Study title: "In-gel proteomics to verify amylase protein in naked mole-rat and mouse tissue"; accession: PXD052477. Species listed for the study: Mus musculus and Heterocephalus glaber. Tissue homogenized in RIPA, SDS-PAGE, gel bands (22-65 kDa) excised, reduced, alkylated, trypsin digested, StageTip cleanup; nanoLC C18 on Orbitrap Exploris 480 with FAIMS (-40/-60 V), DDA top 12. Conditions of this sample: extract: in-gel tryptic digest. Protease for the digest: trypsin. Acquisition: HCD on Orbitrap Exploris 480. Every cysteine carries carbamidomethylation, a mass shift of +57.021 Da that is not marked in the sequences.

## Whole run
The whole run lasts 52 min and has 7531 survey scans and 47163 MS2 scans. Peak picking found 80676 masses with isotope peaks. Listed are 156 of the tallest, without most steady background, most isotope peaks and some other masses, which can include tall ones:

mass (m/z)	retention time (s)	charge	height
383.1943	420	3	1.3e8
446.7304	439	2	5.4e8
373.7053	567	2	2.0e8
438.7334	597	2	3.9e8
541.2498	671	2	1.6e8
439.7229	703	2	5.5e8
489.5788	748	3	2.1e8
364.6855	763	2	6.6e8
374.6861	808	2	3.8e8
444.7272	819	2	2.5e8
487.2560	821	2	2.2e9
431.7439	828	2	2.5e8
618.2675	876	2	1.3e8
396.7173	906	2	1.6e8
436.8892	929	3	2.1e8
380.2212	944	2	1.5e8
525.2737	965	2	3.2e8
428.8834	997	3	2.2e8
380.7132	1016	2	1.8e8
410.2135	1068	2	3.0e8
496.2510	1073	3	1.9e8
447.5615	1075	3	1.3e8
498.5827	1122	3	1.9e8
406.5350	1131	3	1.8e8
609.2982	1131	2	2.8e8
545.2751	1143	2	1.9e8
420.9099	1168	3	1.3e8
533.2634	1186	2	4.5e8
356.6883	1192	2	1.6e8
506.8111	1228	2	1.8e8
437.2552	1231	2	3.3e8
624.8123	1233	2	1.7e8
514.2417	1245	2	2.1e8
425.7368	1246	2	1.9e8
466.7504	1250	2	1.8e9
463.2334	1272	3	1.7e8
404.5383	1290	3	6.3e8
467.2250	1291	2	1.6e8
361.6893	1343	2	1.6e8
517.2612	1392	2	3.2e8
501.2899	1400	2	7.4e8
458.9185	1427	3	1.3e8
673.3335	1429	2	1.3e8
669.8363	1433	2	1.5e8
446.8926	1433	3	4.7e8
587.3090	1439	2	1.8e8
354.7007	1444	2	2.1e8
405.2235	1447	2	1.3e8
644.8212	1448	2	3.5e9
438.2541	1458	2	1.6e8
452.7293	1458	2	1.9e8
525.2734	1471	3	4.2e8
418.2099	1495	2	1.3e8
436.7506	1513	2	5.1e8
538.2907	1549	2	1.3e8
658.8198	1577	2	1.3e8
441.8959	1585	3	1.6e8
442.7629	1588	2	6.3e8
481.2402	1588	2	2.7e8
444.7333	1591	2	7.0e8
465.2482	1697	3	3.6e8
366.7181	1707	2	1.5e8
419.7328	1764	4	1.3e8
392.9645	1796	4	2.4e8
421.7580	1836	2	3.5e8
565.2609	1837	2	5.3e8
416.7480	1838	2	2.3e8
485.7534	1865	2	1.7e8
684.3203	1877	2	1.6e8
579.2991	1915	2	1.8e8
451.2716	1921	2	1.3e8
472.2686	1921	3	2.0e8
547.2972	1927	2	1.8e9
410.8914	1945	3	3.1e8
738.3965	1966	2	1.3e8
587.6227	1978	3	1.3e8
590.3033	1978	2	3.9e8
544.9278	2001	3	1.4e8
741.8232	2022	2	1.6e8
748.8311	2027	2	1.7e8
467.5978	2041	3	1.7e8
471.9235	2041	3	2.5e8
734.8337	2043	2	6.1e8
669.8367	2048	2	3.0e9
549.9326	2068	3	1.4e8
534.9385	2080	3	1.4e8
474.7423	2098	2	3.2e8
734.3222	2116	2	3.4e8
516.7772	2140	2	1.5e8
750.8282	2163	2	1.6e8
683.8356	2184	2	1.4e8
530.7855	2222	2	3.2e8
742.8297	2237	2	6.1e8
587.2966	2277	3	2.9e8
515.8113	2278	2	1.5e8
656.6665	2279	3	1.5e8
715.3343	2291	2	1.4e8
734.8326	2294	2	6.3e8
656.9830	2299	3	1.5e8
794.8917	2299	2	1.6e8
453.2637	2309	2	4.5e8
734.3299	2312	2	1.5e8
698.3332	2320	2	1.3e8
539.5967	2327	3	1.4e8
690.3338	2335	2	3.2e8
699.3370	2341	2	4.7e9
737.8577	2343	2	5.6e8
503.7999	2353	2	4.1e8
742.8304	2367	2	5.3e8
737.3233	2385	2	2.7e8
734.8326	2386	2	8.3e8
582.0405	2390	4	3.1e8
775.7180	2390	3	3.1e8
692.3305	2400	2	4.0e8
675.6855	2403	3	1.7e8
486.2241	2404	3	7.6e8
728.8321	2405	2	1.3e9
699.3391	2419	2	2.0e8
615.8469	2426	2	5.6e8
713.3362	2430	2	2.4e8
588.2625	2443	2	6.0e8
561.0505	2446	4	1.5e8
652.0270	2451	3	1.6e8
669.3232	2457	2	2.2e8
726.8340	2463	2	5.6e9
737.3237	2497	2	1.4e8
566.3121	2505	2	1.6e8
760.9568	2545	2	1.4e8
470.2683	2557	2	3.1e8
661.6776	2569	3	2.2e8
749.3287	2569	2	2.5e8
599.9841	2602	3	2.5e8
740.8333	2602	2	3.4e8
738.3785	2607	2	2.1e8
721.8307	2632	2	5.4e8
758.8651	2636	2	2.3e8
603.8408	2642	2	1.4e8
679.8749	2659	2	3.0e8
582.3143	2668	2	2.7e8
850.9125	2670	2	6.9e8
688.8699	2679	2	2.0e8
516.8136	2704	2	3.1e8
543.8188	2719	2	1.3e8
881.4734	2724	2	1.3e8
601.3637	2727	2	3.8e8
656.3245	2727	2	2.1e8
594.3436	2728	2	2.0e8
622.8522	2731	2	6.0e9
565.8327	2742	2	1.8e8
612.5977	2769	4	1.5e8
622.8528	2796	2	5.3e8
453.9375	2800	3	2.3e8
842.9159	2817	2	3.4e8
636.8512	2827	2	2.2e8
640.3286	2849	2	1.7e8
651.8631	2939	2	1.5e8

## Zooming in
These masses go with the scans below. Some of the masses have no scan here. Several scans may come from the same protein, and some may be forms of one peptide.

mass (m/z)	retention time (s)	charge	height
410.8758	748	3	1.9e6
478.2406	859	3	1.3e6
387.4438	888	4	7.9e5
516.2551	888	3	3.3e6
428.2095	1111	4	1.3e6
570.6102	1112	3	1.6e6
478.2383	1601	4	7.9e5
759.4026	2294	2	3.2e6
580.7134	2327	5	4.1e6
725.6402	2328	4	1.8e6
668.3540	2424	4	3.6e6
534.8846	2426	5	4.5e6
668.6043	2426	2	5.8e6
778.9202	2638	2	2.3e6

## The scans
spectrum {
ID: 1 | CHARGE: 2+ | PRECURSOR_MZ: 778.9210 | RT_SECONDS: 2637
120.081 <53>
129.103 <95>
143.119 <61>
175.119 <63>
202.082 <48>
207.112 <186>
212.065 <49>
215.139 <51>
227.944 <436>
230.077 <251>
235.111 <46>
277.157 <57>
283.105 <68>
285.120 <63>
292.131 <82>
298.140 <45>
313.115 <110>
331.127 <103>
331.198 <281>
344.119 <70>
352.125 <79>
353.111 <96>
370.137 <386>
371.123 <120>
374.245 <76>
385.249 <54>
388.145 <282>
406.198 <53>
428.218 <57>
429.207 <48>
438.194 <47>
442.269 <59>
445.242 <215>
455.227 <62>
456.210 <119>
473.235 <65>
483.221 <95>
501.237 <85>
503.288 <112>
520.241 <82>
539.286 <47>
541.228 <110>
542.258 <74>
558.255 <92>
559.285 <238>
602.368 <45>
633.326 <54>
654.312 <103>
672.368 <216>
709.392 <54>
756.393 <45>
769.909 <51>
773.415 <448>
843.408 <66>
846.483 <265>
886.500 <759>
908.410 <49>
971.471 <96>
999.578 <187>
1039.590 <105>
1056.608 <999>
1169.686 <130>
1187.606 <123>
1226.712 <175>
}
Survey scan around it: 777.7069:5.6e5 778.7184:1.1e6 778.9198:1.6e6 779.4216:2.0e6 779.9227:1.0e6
Annotated peaks:
  129.103 y1-18
  202.082 a2
  212.065 b2-18
  215.139 internal LT
  230.077 b2
  313.115 b3-18
  331.127 b3
  331.198 y3
  370.137 b4-18
  371.123 b4-17
  388.145 b4
  428.218 y4-17
  442.269 internal LTLN
  445.242 y4
  473.235 a5
  483.221 b5-18
  501.237 b5
  541.228 b6-17
  542.258 y5-17
  558.255 b6
  559.285 y5
  654.312 b7-17
  672.368 y6
  756.393 y7-17
  769.909 p-18^2
  773.415 y7
  886.500 y8
  999.578 y9
  1039.590 y10-17
  1056.608 y10
  1169.686 y11
  1226.712 y12
Candidates:
  DNTGIGILTLNNPSK (99%)
From: Ethylmalonyl-CoA decarboxylase (GW7_05231, G5C4S3, Heterocephalus glaber)

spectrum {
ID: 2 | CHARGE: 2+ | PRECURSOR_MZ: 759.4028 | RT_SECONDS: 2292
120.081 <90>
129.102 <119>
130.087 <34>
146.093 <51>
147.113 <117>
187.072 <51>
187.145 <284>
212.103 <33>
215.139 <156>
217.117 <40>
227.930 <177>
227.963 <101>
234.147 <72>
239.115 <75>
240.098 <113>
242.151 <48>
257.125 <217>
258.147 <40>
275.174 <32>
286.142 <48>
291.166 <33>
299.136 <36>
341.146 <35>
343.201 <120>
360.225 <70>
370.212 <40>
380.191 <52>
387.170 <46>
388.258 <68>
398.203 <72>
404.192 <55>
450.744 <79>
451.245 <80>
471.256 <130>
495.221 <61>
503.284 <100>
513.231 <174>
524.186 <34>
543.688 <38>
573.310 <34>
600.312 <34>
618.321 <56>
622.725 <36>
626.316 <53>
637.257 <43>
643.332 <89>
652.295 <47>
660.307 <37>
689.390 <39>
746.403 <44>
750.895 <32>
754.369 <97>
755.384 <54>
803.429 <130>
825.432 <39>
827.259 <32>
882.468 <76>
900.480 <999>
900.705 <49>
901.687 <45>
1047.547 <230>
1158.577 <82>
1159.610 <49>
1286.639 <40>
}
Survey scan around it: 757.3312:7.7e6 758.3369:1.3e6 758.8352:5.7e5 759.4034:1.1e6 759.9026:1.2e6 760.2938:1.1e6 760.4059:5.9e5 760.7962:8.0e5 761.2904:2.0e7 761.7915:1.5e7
Annotated peaks:
  120.081 imm. F
  129.102 y1-18
  130.087 y1-17
  147.113 y1
  187.145 a2
  212.103 internal PGG
  215.139 b2
  242.151 internal LQ
  257.125 internal QQ
  258.147 y2-17
  275.174 y2
  299.136 internal PGGS
  343.201 b3
  370.212 internal LQQ
  388.258 y3
  398.203 internal PGGSV
  404.192 internal QQF
  450.744 y9^2
  451.245 y9^2 13C
  471.256 b4
  503.284 y4
  513.231 internal PGGSVD
  600.312 b5-18
  618.321 b5
  643.332 y12-18^2
  689.390 y6
  746.403 y7
  750.895 p-17^2
  755.384 b7-17
  803.429 y8
  882.468 y9-18
  900.480 y9
  1047.547 y10
  1158.577 y11-17
  1286.639 y12-17
Candidates:
  TLQQFPGGSVDLQK (99%)
From: Ethylmalonyl-CoA decarboxylase (GW7_05231, G5C4S3, Heterocephalus glaber)

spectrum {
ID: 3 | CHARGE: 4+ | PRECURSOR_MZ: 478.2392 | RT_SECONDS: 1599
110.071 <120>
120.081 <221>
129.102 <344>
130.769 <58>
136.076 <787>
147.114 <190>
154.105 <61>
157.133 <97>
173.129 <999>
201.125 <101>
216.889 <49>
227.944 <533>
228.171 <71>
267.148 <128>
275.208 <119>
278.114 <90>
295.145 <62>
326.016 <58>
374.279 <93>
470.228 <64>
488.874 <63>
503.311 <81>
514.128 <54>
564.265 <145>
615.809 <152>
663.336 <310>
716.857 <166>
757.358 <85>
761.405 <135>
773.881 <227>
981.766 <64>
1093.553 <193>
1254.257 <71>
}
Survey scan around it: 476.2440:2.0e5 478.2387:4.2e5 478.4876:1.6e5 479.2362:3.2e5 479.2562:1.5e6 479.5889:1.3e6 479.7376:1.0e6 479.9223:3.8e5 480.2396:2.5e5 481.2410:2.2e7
Annotated peaks:
  110.071 imm. H
  120.081 imm. F
  129.102 y1-18
  136.076 imm. Y
  147.114 y1
  173.129 a2
  201.125 b2
  228.171 internal VK
  275.208 y2
  278.114 internal YN
  374.279 y3
  503.311 y4
  615.809 y10^2
  716.857 y12^2
  761.405 y6
  773.881 y13^2
  1093.553 y9
Candidates:
  SLYNTTHGFQEEEVKK (99%)
From: Ethylmalonyl-CoA decarboxylase (GW7_05231, G5C4S3, Heterocephalus glaber)

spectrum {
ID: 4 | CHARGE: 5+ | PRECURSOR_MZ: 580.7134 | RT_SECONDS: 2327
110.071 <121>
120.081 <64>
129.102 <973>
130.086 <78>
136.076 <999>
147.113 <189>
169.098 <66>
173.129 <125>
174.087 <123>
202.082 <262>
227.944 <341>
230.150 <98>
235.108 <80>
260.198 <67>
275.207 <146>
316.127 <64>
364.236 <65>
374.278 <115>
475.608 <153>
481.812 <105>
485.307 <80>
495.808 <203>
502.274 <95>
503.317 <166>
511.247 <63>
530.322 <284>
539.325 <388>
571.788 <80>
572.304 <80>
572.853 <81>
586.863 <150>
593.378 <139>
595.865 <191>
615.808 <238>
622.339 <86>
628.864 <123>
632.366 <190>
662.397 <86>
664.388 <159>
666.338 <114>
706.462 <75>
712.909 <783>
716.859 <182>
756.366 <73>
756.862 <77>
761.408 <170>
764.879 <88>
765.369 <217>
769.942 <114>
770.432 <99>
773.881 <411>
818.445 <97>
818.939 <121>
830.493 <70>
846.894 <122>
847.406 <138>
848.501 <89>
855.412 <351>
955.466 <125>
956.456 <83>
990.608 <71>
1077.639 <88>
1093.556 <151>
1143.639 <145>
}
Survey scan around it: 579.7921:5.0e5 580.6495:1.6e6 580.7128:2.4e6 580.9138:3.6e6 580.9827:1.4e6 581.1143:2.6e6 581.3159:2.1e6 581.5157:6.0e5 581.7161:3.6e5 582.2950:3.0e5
Compared with scan 3, this peptide measures about 989.60 Da heavier. The peaks in common include scan 3's y2, y3, y4, y6, y9, y10^2, y12^2 and y13^2.
Annotated peaks:
  110.071 imm. H
  120.081 imm. F
  129.102 y1-18
  130.086 y1-17
  136.076 imm. Y
  147.113 y1
  230.150 b2
  275.207 y2
  364.236 internal LLH
  374.278 y3
  485.307 y4-18
  495.808 b9^2
  503.317 y4
  530.322 b10-18^2
  539.325 b10^2
  586.863 b11-18^2
  593.378 b5
  595.865 b11^2
  615.808 y10^2
  632.366 y5
  666.338 y11^2
  706.462 b6
  716.859 y12^2
  761.408 y6
  764.879 y13-18^2
  765.369 y13-17^2
  773.881 y13^2
  846.894 y14-17^2
  855.412 y14^2
  955.466 y16^2
  990.608 b9
  1077.639 b10
  1093.556 y9
Candidates:
  TKLLHIQGVSLYNTTHGFQEEEVKK (99%)
From: Ethylmalonyl-CoA decarboxylase (GW7_05231, G5C4S3, Heterocephalus glaber)

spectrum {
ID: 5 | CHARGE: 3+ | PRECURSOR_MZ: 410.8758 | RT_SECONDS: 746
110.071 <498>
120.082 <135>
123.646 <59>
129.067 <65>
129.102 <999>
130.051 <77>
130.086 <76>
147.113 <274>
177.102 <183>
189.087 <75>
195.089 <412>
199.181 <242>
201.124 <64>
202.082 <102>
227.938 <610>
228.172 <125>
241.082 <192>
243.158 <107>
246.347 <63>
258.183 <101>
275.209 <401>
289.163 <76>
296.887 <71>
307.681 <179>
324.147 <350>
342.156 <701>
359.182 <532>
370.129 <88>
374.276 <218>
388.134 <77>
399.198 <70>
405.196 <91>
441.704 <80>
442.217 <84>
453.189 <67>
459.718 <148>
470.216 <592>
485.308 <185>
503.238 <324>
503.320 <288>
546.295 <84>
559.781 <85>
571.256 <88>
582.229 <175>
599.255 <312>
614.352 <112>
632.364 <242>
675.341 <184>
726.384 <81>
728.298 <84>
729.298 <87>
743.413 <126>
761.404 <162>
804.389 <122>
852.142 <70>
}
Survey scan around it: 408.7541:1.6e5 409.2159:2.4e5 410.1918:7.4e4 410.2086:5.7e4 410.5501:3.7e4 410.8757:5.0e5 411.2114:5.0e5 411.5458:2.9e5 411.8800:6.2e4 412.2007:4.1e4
Compared with scan 3, the neutral mass is about 679.32 Da lighter. Recurring here: scan 3's y1, y2, y3, y4 and y6.
Annotated peaks:
  110.071 imm. H
  120.082 imm. F
  129.102 y1-18
  130.086 y1-17
  147.113 y1
  195.089 b2
  228.172 internal VK
  243.158 y4-18^2
  258.183 y2-17
  275.209 y2
  307.681 y5-18^2
  324.147 b3-18
  342.156 b3
  374.276 y3
  388.134 internal EEE
  405.196 p-17^3
  442.217 a4
  453.189 b4-17
  470.216 b4
  485.308 y4-18
  503.320 y4
  582.229 b5-17
  599.255 b5
  614.352 y5-18
  632.364 y5
  728.298 b6
  761.404 y6
Candidates:
  HGFQEEEVKK (99%)
From: Ethylmalonyl-CoA decarboxylase (GW7_05231, G5C4S3, Heterocephalus glaber)

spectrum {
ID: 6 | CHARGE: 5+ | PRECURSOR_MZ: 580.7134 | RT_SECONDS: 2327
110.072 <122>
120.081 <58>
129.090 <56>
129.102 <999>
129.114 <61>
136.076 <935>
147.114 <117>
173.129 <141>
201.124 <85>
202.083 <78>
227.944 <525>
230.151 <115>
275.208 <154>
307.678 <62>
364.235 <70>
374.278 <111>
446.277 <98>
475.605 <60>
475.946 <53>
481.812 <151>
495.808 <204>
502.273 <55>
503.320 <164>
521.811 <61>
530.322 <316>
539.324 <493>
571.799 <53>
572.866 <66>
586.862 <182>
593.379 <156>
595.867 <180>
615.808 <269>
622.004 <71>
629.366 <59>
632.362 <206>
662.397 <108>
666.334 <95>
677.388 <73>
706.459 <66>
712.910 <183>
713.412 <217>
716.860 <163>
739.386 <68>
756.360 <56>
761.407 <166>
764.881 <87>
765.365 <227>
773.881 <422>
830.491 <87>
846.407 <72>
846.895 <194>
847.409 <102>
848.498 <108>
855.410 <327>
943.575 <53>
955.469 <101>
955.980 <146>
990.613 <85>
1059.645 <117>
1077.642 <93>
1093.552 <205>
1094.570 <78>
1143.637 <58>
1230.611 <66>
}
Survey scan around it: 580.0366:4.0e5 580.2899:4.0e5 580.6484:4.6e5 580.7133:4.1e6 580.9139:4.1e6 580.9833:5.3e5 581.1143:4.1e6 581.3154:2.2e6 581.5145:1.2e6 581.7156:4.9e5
The same precursor as scan 4 and at about the same time. Recurring here: that scan's y6, y9, y10^2, y11^2, y12^2, y13^2, y14^2 and y16^2.
Annotated peaks:
  110.072 imm. H
  120.081 imm. F
  129.102 y1-18
  136.076 imm. Y
  147.114 y1
  173.129 internal SL-28
  201.124 internal SL
  230.151 b2
  275.208 y2
  307.678 y5-18^2
  364.235 internal LLH
  374.278 y3
  446.277 b8^2
  495.808 b9^2
  503.320 y4
  530.322 b10-18^2
  539.324 b10^2
  586.862 b11-18^2
  593.379 b5
  595.867 b11^2
  615.808 y10^2
  622.004 b17^3
  632.362 y5
  666.334 y11^2
  706.459 b6
  716.860 y12^2
  761.407 y6
  764.881 y13-18^2
  765.365 y13-17^2
  773.881 y13^2
  846.407 y14-18^2
  846.895 y14-17^2
  855.410 y14^2
  955.469 y16^2
  990.613 b9
  1059.645 b10-18
  1077.642 b10
  1093.552 y9
  1230.611 y10
Candidates:
  TKLLHIQGVSLYNTTHGFQEEEVKK (99%)
From: Ethylmalonyl-CoA decarboxylase (GW7_05231, G5C4S3, Heterocephalus glaber)

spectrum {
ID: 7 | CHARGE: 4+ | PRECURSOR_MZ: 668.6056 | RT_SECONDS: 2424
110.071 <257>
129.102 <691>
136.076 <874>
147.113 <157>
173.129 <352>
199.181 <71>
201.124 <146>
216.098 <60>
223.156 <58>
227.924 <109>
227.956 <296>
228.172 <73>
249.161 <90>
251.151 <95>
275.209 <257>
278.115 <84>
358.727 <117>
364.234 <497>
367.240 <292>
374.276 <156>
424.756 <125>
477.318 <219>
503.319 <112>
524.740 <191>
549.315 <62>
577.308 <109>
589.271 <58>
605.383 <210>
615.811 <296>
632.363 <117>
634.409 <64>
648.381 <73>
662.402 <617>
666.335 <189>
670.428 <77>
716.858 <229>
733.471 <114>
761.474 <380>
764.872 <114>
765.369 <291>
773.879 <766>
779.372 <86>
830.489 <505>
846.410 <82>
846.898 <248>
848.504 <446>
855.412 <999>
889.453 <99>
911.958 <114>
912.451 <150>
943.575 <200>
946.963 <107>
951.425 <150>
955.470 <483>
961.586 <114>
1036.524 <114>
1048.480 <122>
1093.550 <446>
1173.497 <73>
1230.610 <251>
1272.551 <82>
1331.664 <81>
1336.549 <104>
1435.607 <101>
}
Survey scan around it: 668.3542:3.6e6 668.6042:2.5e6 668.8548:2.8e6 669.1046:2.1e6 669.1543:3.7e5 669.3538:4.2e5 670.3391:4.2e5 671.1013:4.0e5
Annotated peaks:
  110.071 imm. H
  129.102 y1-18
  136.076 imm. Y
  147.113 y1
  173.129 internal SL-28
  199.181 a2
  201.124 internal SL
  216.098 internal NT
  223.156 internal LH-28
  228.172 internal VK
  251.151 internal LH
  275.209 y2
  278.115 internal YN
  364.234 b3
  374.276 y3
  424.756 b8^2
  477.318 b4
  503.319 y4
  605.383 b5
  615.811 y10^2
  632.363 y5
  634.409 a6
  662.402 b6
  666.335 y11^2
  716.858 y12^2
  733.471 a7
  761.474 b7
  764.872 y13-18^2
  765.369 y13-17^2
  773.879 y13^2
  830.489 b8-18
  846.410 y14-18^2
  846.898 y14-17^2
  848.504 b8
  855.412 y14^2
  889.453 y7
  911.958 y15^2
  943.575 b9-18
  946.963 y16-17^2
  955.470 y16^2
  961.586 b9
  1036.524 y8
  1093.550 y9
  1230.610 y10
  1331.664 y11
Candidates:
  LLHIQGVSLYNTTHGFQEEEVKK isolated at M+1 (99%)
From: Ethylmalonyl-CoA decarboxylase (GW7_05231, G5C4S3, Heterocephalus glaber)

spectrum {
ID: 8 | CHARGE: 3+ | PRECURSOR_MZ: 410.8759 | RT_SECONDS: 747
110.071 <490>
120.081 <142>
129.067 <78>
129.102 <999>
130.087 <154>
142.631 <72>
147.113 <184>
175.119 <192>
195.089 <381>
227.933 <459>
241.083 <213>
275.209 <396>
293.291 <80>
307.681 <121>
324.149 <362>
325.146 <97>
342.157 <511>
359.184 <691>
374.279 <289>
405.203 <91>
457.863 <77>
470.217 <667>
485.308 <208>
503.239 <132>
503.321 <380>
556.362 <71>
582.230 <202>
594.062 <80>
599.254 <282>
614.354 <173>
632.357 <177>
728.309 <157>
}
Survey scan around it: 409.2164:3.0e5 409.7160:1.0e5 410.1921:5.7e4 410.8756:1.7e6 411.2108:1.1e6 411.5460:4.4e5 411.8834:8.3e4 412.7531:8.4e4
The same precursor as scan 5 and at about the same time. Recurring here: scan 5's b4, b5, b6, y1, y2, y3, y4 and y5.
Annotated peaks:
  110.071 imm. H
  120.081 imm. F
  129.102 y1-18
  130.087 y1-17
  147.113 y1
  195.089 b2
  275.209 y2
  307.681 y5-18^2
  324.149 b3-18
  342.157 b3
  374.279 y3
  405.203 p-17^3
  470.217 b4
  485.308 y4-18
  503.321 y4
  582.230 b5-17
  599.254 b5
  614.354 y5-18
  632.357 y5
  728.309 b6
Candidates:
  HGFQEEEVKK (99%)
From: Ethylmalonyl-CoA decarboxylase (GW7_05231, G5C4S3, Heterocephalus glaber)

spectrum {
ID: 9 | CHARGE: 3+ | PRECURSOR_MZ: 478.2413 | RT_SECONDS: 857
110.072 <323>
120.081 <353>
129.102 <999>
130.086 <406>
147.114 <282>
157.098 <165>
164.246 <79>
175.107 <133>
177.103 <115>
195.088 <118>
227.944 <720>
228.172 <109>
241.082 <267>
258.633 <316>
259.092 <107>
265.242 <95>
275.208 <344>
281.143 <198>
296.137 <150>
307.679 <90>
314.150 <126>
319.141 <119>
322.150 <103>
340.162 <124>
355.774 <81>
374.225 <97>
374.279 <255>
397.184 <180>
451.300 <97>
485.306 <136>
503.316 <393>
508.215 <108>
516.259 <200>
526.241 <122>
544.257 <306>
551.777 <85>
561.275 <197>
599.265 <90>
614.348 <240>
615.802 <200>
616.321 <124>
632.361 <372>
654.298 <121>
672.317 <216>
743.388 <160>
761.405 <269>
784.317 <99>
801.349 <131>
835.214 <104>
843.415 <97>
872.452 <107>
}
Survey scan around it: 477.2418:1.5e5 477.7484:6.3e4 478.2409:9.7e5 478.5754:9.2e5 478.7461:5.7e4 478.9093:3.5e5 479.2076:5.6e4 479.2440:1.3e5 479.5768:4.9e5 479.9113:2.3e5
Against scan 8, the neutral mass is about 202.10 Da heavier. Recurring here: that scan's y1, y2, y3, y4 and y5. Shifted by that mass: that scan's b2 to 397.184 (b4 here), b3 to 544.257 (b5 here), b4 to 672.317 (b6 here), b5 to 801.349 (b7 here).
Annotated peaks:
  110.072 imm. H
  120.081 imm. F
  129.102 y1-18
  130.086 y1-17
  147.114 y1
  175.107 a2
  195.088 internal HG
  228.172 internal VK
  241.082 internal EE-18
  259.092 internal EE
  275.208 y2
  296.137 internal THG
  307.679 y5-18^2
  322.150 b3-18
  340.162 b3
  374.279 y3
  397.184 b4
  485.306 y4-18
  503.316 y4
  516.259 a5
  526.241 b5-18
  544.257 b5
  614.348 y5-18
  615.802 y10^2
  632.361 y5
  654.298 b6-18
  672.317 b6
  743.388 y6-18
  761.405 y6
  784.317 b7-17
  801.349 b7
  872.452 y7-17
Candidates:
  TTHGFQEEEVKK (99%)
From: Ethylmalonyl-CoA decarboxylase (GW7_05231, G5C4S3, Heterocephalus glaber)

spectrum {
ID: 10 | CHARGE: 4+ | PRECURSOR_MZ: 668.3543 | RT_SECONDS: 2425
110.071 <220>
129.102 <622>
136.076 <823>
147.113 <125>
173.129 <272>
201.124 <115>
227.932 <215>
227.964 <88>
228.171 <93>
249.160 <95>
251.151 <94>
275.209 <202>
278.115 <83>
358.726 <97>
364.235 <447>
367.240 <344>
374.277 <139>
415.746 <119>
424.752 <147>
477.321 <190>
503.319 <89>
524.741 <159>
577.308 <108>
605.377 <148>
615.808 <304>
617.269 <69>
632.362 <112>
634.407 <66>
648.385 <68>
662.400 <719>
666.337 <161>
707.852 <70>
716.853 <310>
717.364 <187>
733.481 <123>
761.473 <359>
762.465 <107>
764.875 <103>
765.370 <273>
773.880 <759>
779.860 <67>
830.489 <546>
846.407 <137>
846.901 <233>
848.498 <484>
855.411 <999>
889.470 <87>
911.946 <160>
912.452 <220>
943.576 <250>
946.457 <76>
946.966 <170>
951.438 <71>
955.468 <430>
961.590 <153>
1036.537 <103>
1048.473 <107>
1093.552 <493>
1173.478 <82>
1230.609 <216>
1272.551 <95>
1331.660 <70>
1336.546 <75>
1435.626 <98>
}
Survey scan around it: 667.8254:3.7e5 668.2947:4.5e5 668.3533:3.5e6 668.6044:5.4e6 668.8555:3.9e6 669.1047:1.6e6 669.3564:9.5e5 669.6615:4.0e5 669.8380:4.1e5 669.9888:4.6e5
Against scan 4, this peptide measures about 229.14 Da lighter. Recurring here: scan 4's y5, y9, y10^2, y11^2, y12^2, y13^2, y14^2 and y16^2. Moved by the same mass, divided by the ion's charge: that scan's b5 to 364.235 (b3 here), b6 to 477.321 (b4 here), b9 to 761.473 (b7 here), b10 to 848.498 (b8 here), b10^2 to 424.752 (b8^2 here).
Annotated peaks:
  110.071 imm. H
  129.102 y1-18
  136.076 imm. Y
  147.113 y1
  173.129 internal SL-28
  201.124 internal SL
  228.171 internal VK
  251.151 internal LH
  275.209 y2
  278.115 internal YN
  364.235 b3
  374.277 y3
  415.746 b8-18^2
  424.752 b8^2
  477.321 b4
  503.319 y4
  605.377 b5
  615.808 y10^2
  632.362 y5
  634.407 a6
  662.400 b6
  666.337 y11^2
  707.852 y12-18^2
  716.853 y12^2
  761.473 b7
  764.875 y13-18^2
  765.370 y13-17^2
  773.880 y13^2
  830.489 b8-18
  846.407 y14-18^2
  846.901 y14-17^2
  848.498 b8
  855.411 y14^2
  889.470 y7
  911.946 y15^2
  912.452 y15^2 13C
  943.576 b9-18
  946.457 y16-18^2
  946.966 y16-17^2
  955.468 y16^2
  961.590 b9
  1036.537 y8
  1093.552 y9
  1230.609 y10
  1331.660 y11
Candidates:
  LLHIQGVSLYNTTHGFQEEEVKK (99%)
From: Ethylmalonyl-CoA decarboxylase (GW7_05231, G5C4S3, Heterocephalus glaber)

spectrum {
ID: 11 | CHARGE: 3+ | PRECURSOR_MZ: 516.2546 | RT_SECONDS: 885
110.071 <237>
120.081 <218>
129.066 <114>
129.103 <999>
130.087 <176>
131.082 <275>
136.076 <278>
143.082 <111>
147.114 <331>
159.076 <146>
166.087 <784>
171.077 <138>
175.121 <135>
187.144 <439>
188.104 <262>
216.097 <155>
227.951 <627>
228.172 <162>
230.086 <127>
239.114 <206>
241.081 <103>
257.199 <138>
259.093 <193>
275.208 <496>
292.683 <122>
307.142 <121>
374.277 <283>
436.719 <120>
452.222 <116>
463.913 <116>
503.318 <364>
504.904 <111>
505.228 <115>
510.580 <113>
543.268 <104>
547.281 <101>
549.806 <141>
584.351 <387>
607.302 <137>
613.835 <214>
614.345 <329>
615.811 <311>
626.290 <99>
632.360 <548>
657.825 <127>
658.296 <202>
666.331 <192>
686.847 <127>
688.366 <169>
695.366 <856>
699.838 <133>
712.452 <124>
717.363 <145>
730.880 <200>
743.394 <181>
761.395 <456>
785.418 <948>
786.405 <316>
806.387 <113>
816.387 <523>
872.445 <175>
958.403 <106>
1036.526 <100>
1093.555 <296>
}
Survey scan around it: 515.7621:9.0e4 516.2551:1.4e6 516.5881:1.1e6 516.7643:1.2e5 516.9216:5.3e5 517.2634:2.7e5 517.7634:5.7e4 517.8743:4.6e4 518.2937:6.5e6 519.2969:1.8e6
Relative to scan 9, this peptide measures about 114.04 Da heavier. Recurring here: that scan's y1, y2, y3, y4, y5, y6 and y10^2. Moved by the same mass: scan 9's b5 to 658.296 (b6 here).
Annotated peaks:
  110.071 imm. H
  120.081 imm. F
  129.103 y1-18
  130.087 y1-17
  147.114 y1
  188.104 a2
  216.097 b2
  257.199 y2-18
  275.208 y2
  374.277 y3
  436.719 y7-17^2
  503.318 y4
  510.580 p-17^3
  547.281 y9^2
  607.302 y10-17^2
  614.345 y5-18
  615.811 y10^2
  632.360 y5
  657.825 y11-17^2
  658.296 b6
  666.331 y11^2
  743.394 y6-18
  761.395 y6
  872.445 y7-17
  1036.526 y8
  1093.555 y9
Candidates:
  NTTHGFQEEEVKK (99%)
From: Ethylmalonyl-CoA decarboxylase (GW7_05231, G5C4S3, Heterocephalus glaber)

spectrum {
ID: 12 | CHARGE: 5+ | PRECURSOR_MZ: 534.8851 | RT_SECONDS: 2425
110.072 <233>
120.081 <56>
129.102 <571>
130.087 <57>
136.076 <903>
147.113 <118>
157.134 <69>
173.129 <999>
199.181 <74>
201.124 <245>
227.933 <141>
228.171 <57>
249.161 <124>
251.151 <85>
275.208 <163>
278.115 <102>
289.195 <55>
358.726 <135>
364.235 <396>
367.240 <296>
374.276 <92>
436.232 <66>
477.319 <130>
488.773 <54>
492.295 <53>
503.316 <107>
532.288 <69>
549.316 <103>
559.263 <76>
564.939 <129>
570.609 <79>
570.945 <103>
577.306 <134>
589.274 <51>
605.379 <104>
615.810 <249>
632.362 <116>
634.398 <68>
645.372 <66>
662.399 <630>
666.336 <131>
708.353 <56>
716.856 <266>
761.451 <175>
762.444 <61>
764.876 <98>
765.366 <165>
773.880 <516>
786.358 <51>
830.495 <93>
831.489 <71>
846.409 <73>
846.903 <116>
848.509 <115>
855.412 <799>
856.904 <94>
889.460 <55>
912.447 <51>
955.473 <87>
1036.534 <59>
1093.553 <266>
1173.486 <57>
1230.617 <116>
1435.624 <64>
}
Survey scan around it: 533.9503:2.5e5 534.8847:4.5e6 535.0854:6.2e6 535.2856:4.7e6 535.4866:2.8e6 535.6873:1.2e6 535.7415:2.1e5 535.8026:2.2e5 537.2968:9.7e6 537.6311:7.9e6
Same neutral mass as scan 10, at another charge and at about the same time. The peaks in common include that scan's y9, y10, y10^2, y11^2, y12^2, y13^2, y14^2 and y16^2.
Annotated peaks:
  110.072 imm. H
  120.081 imm. F
  129.102 y1-18
  130.087 y1-17
  136.076 imm. Y
  147.113 y1
  173.129 internal SL-28
  199.181 a2
  201.124 internal SL
  228.171 internal VK
  251.151 internal LH
  275.208 y2
  278.115 internal YN
  364.235 b3
  374.276 y3
  436.232 y7-18^2
  477.319 b4
  492.295 internal LHIQ
  503.316 y4
  570.609 y14^3
  570.945 y14^3 13C
  605.379 b5
  615.810 y10^2
  632.362 y5
  645.372 b6-17
  662.399 b6
  666.336 y11^2
  708.353 y12-17^2
  716.856 y12^2
  764.876 y13-18^2
  765.366 y13-17^2
  773.880 y13^2
  830.495 b8-18
  846.409 y14-18^2
  846.903 y14-17^2
  848.509 b8
  855.412 y14^2
  889.460 y7
  955.473 y16^2
  1036.534 y8
  1093.553 y9
  1230.617 y10
Candidates:
  LLHIQGVSLYNTTHGFQEEEVKK (99%)
From: Ethylmalonyl-CoA decarboxylase (GW7_05231, G5C4S3, Heterocephalus glaber)

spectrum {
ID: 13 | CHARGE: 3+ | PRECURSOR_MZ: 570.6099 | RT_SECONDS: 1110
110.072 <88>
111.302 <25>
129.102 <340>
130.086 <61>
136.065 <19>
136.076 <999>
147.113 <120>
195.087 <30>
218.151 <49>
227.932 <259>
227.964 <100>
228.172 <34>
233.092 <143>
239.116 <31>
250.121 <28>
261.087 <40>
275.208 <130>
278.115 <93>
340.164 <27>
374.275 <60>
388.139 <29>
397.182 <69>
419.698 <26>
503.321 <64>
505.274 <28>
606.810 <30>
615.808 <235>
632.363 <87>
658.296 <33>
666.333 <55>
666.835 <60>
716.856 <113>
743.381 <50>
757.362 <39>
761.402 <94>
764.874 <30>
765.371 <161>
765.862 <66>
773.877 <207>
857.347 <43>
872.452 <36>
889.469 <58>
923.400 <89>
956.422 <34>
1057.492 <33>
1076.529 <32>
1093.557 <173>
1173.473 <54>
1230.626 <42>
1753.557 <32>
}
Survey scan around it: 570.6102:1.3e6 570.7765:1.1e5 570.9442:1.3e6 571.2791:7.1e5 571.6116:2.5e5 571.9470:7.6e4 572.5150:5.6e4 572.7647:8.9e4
Compared with scan 11, this peptide measures about 163.07 Da heavier. The peaks in common include scan 11's y2, y3, y4, y5, y6, y9, y10^2 and y11^2.
Annotated peaks:
  110.072 imm. H
  129.102 y1-18
  130.086 y1-17
  136.076 imm. Y
  147.113 y1
  195.087 internal HG
  228.172 internal VK
  239.116 internal TH
  250.121 a2
  261.087 b2-17
  275.208 y2
  278.115 b2
  340.164 internal TTH
  374.275 y3
  388.139 internal EEE
  397.182 internal TTHG
  503.321 y4
  606.810 y10-18^2
  615.808 y10^2
  632.363 y5
  666.333 y11^2
  666.835 y11^2 13C
  716.856 y12^2
  743.381 y6-18
  761.402 y6
  764.874 y13-18^2
  765.371 y13-17^2
  773.877 y13^2
  872.452 y7-17
  889.469 y7
  1076.529 y9-17
  1093.557 y9
  1230.626 y10
Candidates:
  YNTTHGFQEEEVKK (99%)
From: Ethylmalonyl-CoA decarboxylase (GW7_05231, G5C4S3, Heterocephalus glaber)

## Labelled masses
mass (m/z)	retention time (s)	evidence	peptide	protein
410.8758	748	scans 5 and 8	HGFQEEEVKK	Ethylmalonyl-CoA decarboxylase (G5C4S3)
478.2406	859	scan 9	TTHGFQEEEVKK	Ethylmalonyl-CoA decarboxylase (G5C4S3)
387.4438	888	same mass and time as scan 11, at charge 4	NTTHGFQEEEVKK	Ethylmalonyl-CoA decarboxylase (G5C4S3)
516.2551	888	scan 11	NTTHGFQEEEVKK	Ethylmalonyl-CoA decarboxylase (G5C4S3)
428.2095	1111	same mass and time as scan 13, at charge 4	YNTTHGFQEEEVKK	Ethylmalonyl-CoA decarboxylase (G5C4S3)
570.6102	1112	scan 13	YNTTHGFQEEEVKK	Ethylmalonyl-CoA decarboxylase (G5C4S3)
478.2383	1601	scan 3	SLYNTTHGFQEEEVKK	Ethylmalonyl-CoA decarboxylase (G5C4S3)
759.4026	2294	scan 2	TLQQFPGGSVDLQK	Ethylmalonyl-CoA decarboxylase (G5C4S3)
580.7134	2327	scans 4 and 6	TKLLHIQGVSLYNTTHGFQEEEVKK	Ethylmalonyl-CoA decarboxylase (G5C4S3)
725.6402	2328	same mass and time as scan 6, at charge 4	TKLLHIQGVSLYNTTHGFQEEEVKK	Ethylmalonyl-CoA decarboxylase (G5C4S3)
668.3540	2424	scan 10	LLHIQGVSLYNTTHGFQEEEVKK	Ethylmalonyl-CoA decarboxylase (G5C4S3)
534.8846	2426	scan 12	LLHIQGVSLYNTTHGFQEEEVKK	Ethylmalonyl-CoA decarboxylase (G5C4S3)
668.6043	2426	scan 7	LLHIQGVSLYNTTHGFQEEEVKK isolated at M+1	Ethylmalonyl-CoA decarboxylase (G5C4S3)
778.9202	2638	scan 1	DNTGIGILTLNNPSK	Ethylmalonyl-CoA decarboxylase (G5C4S3)

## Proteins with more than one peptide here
- Scans 1, 2, 3, 4, 5, 6, 7, 8, 9, 10, 11, 12 and 13: 9 peptides of Ethylmalonyl-CoA decarboxylase (GW7_05231, G5C4S3, Heterocephalus glaber). These scans cover residues 20-73 of its 306 residues.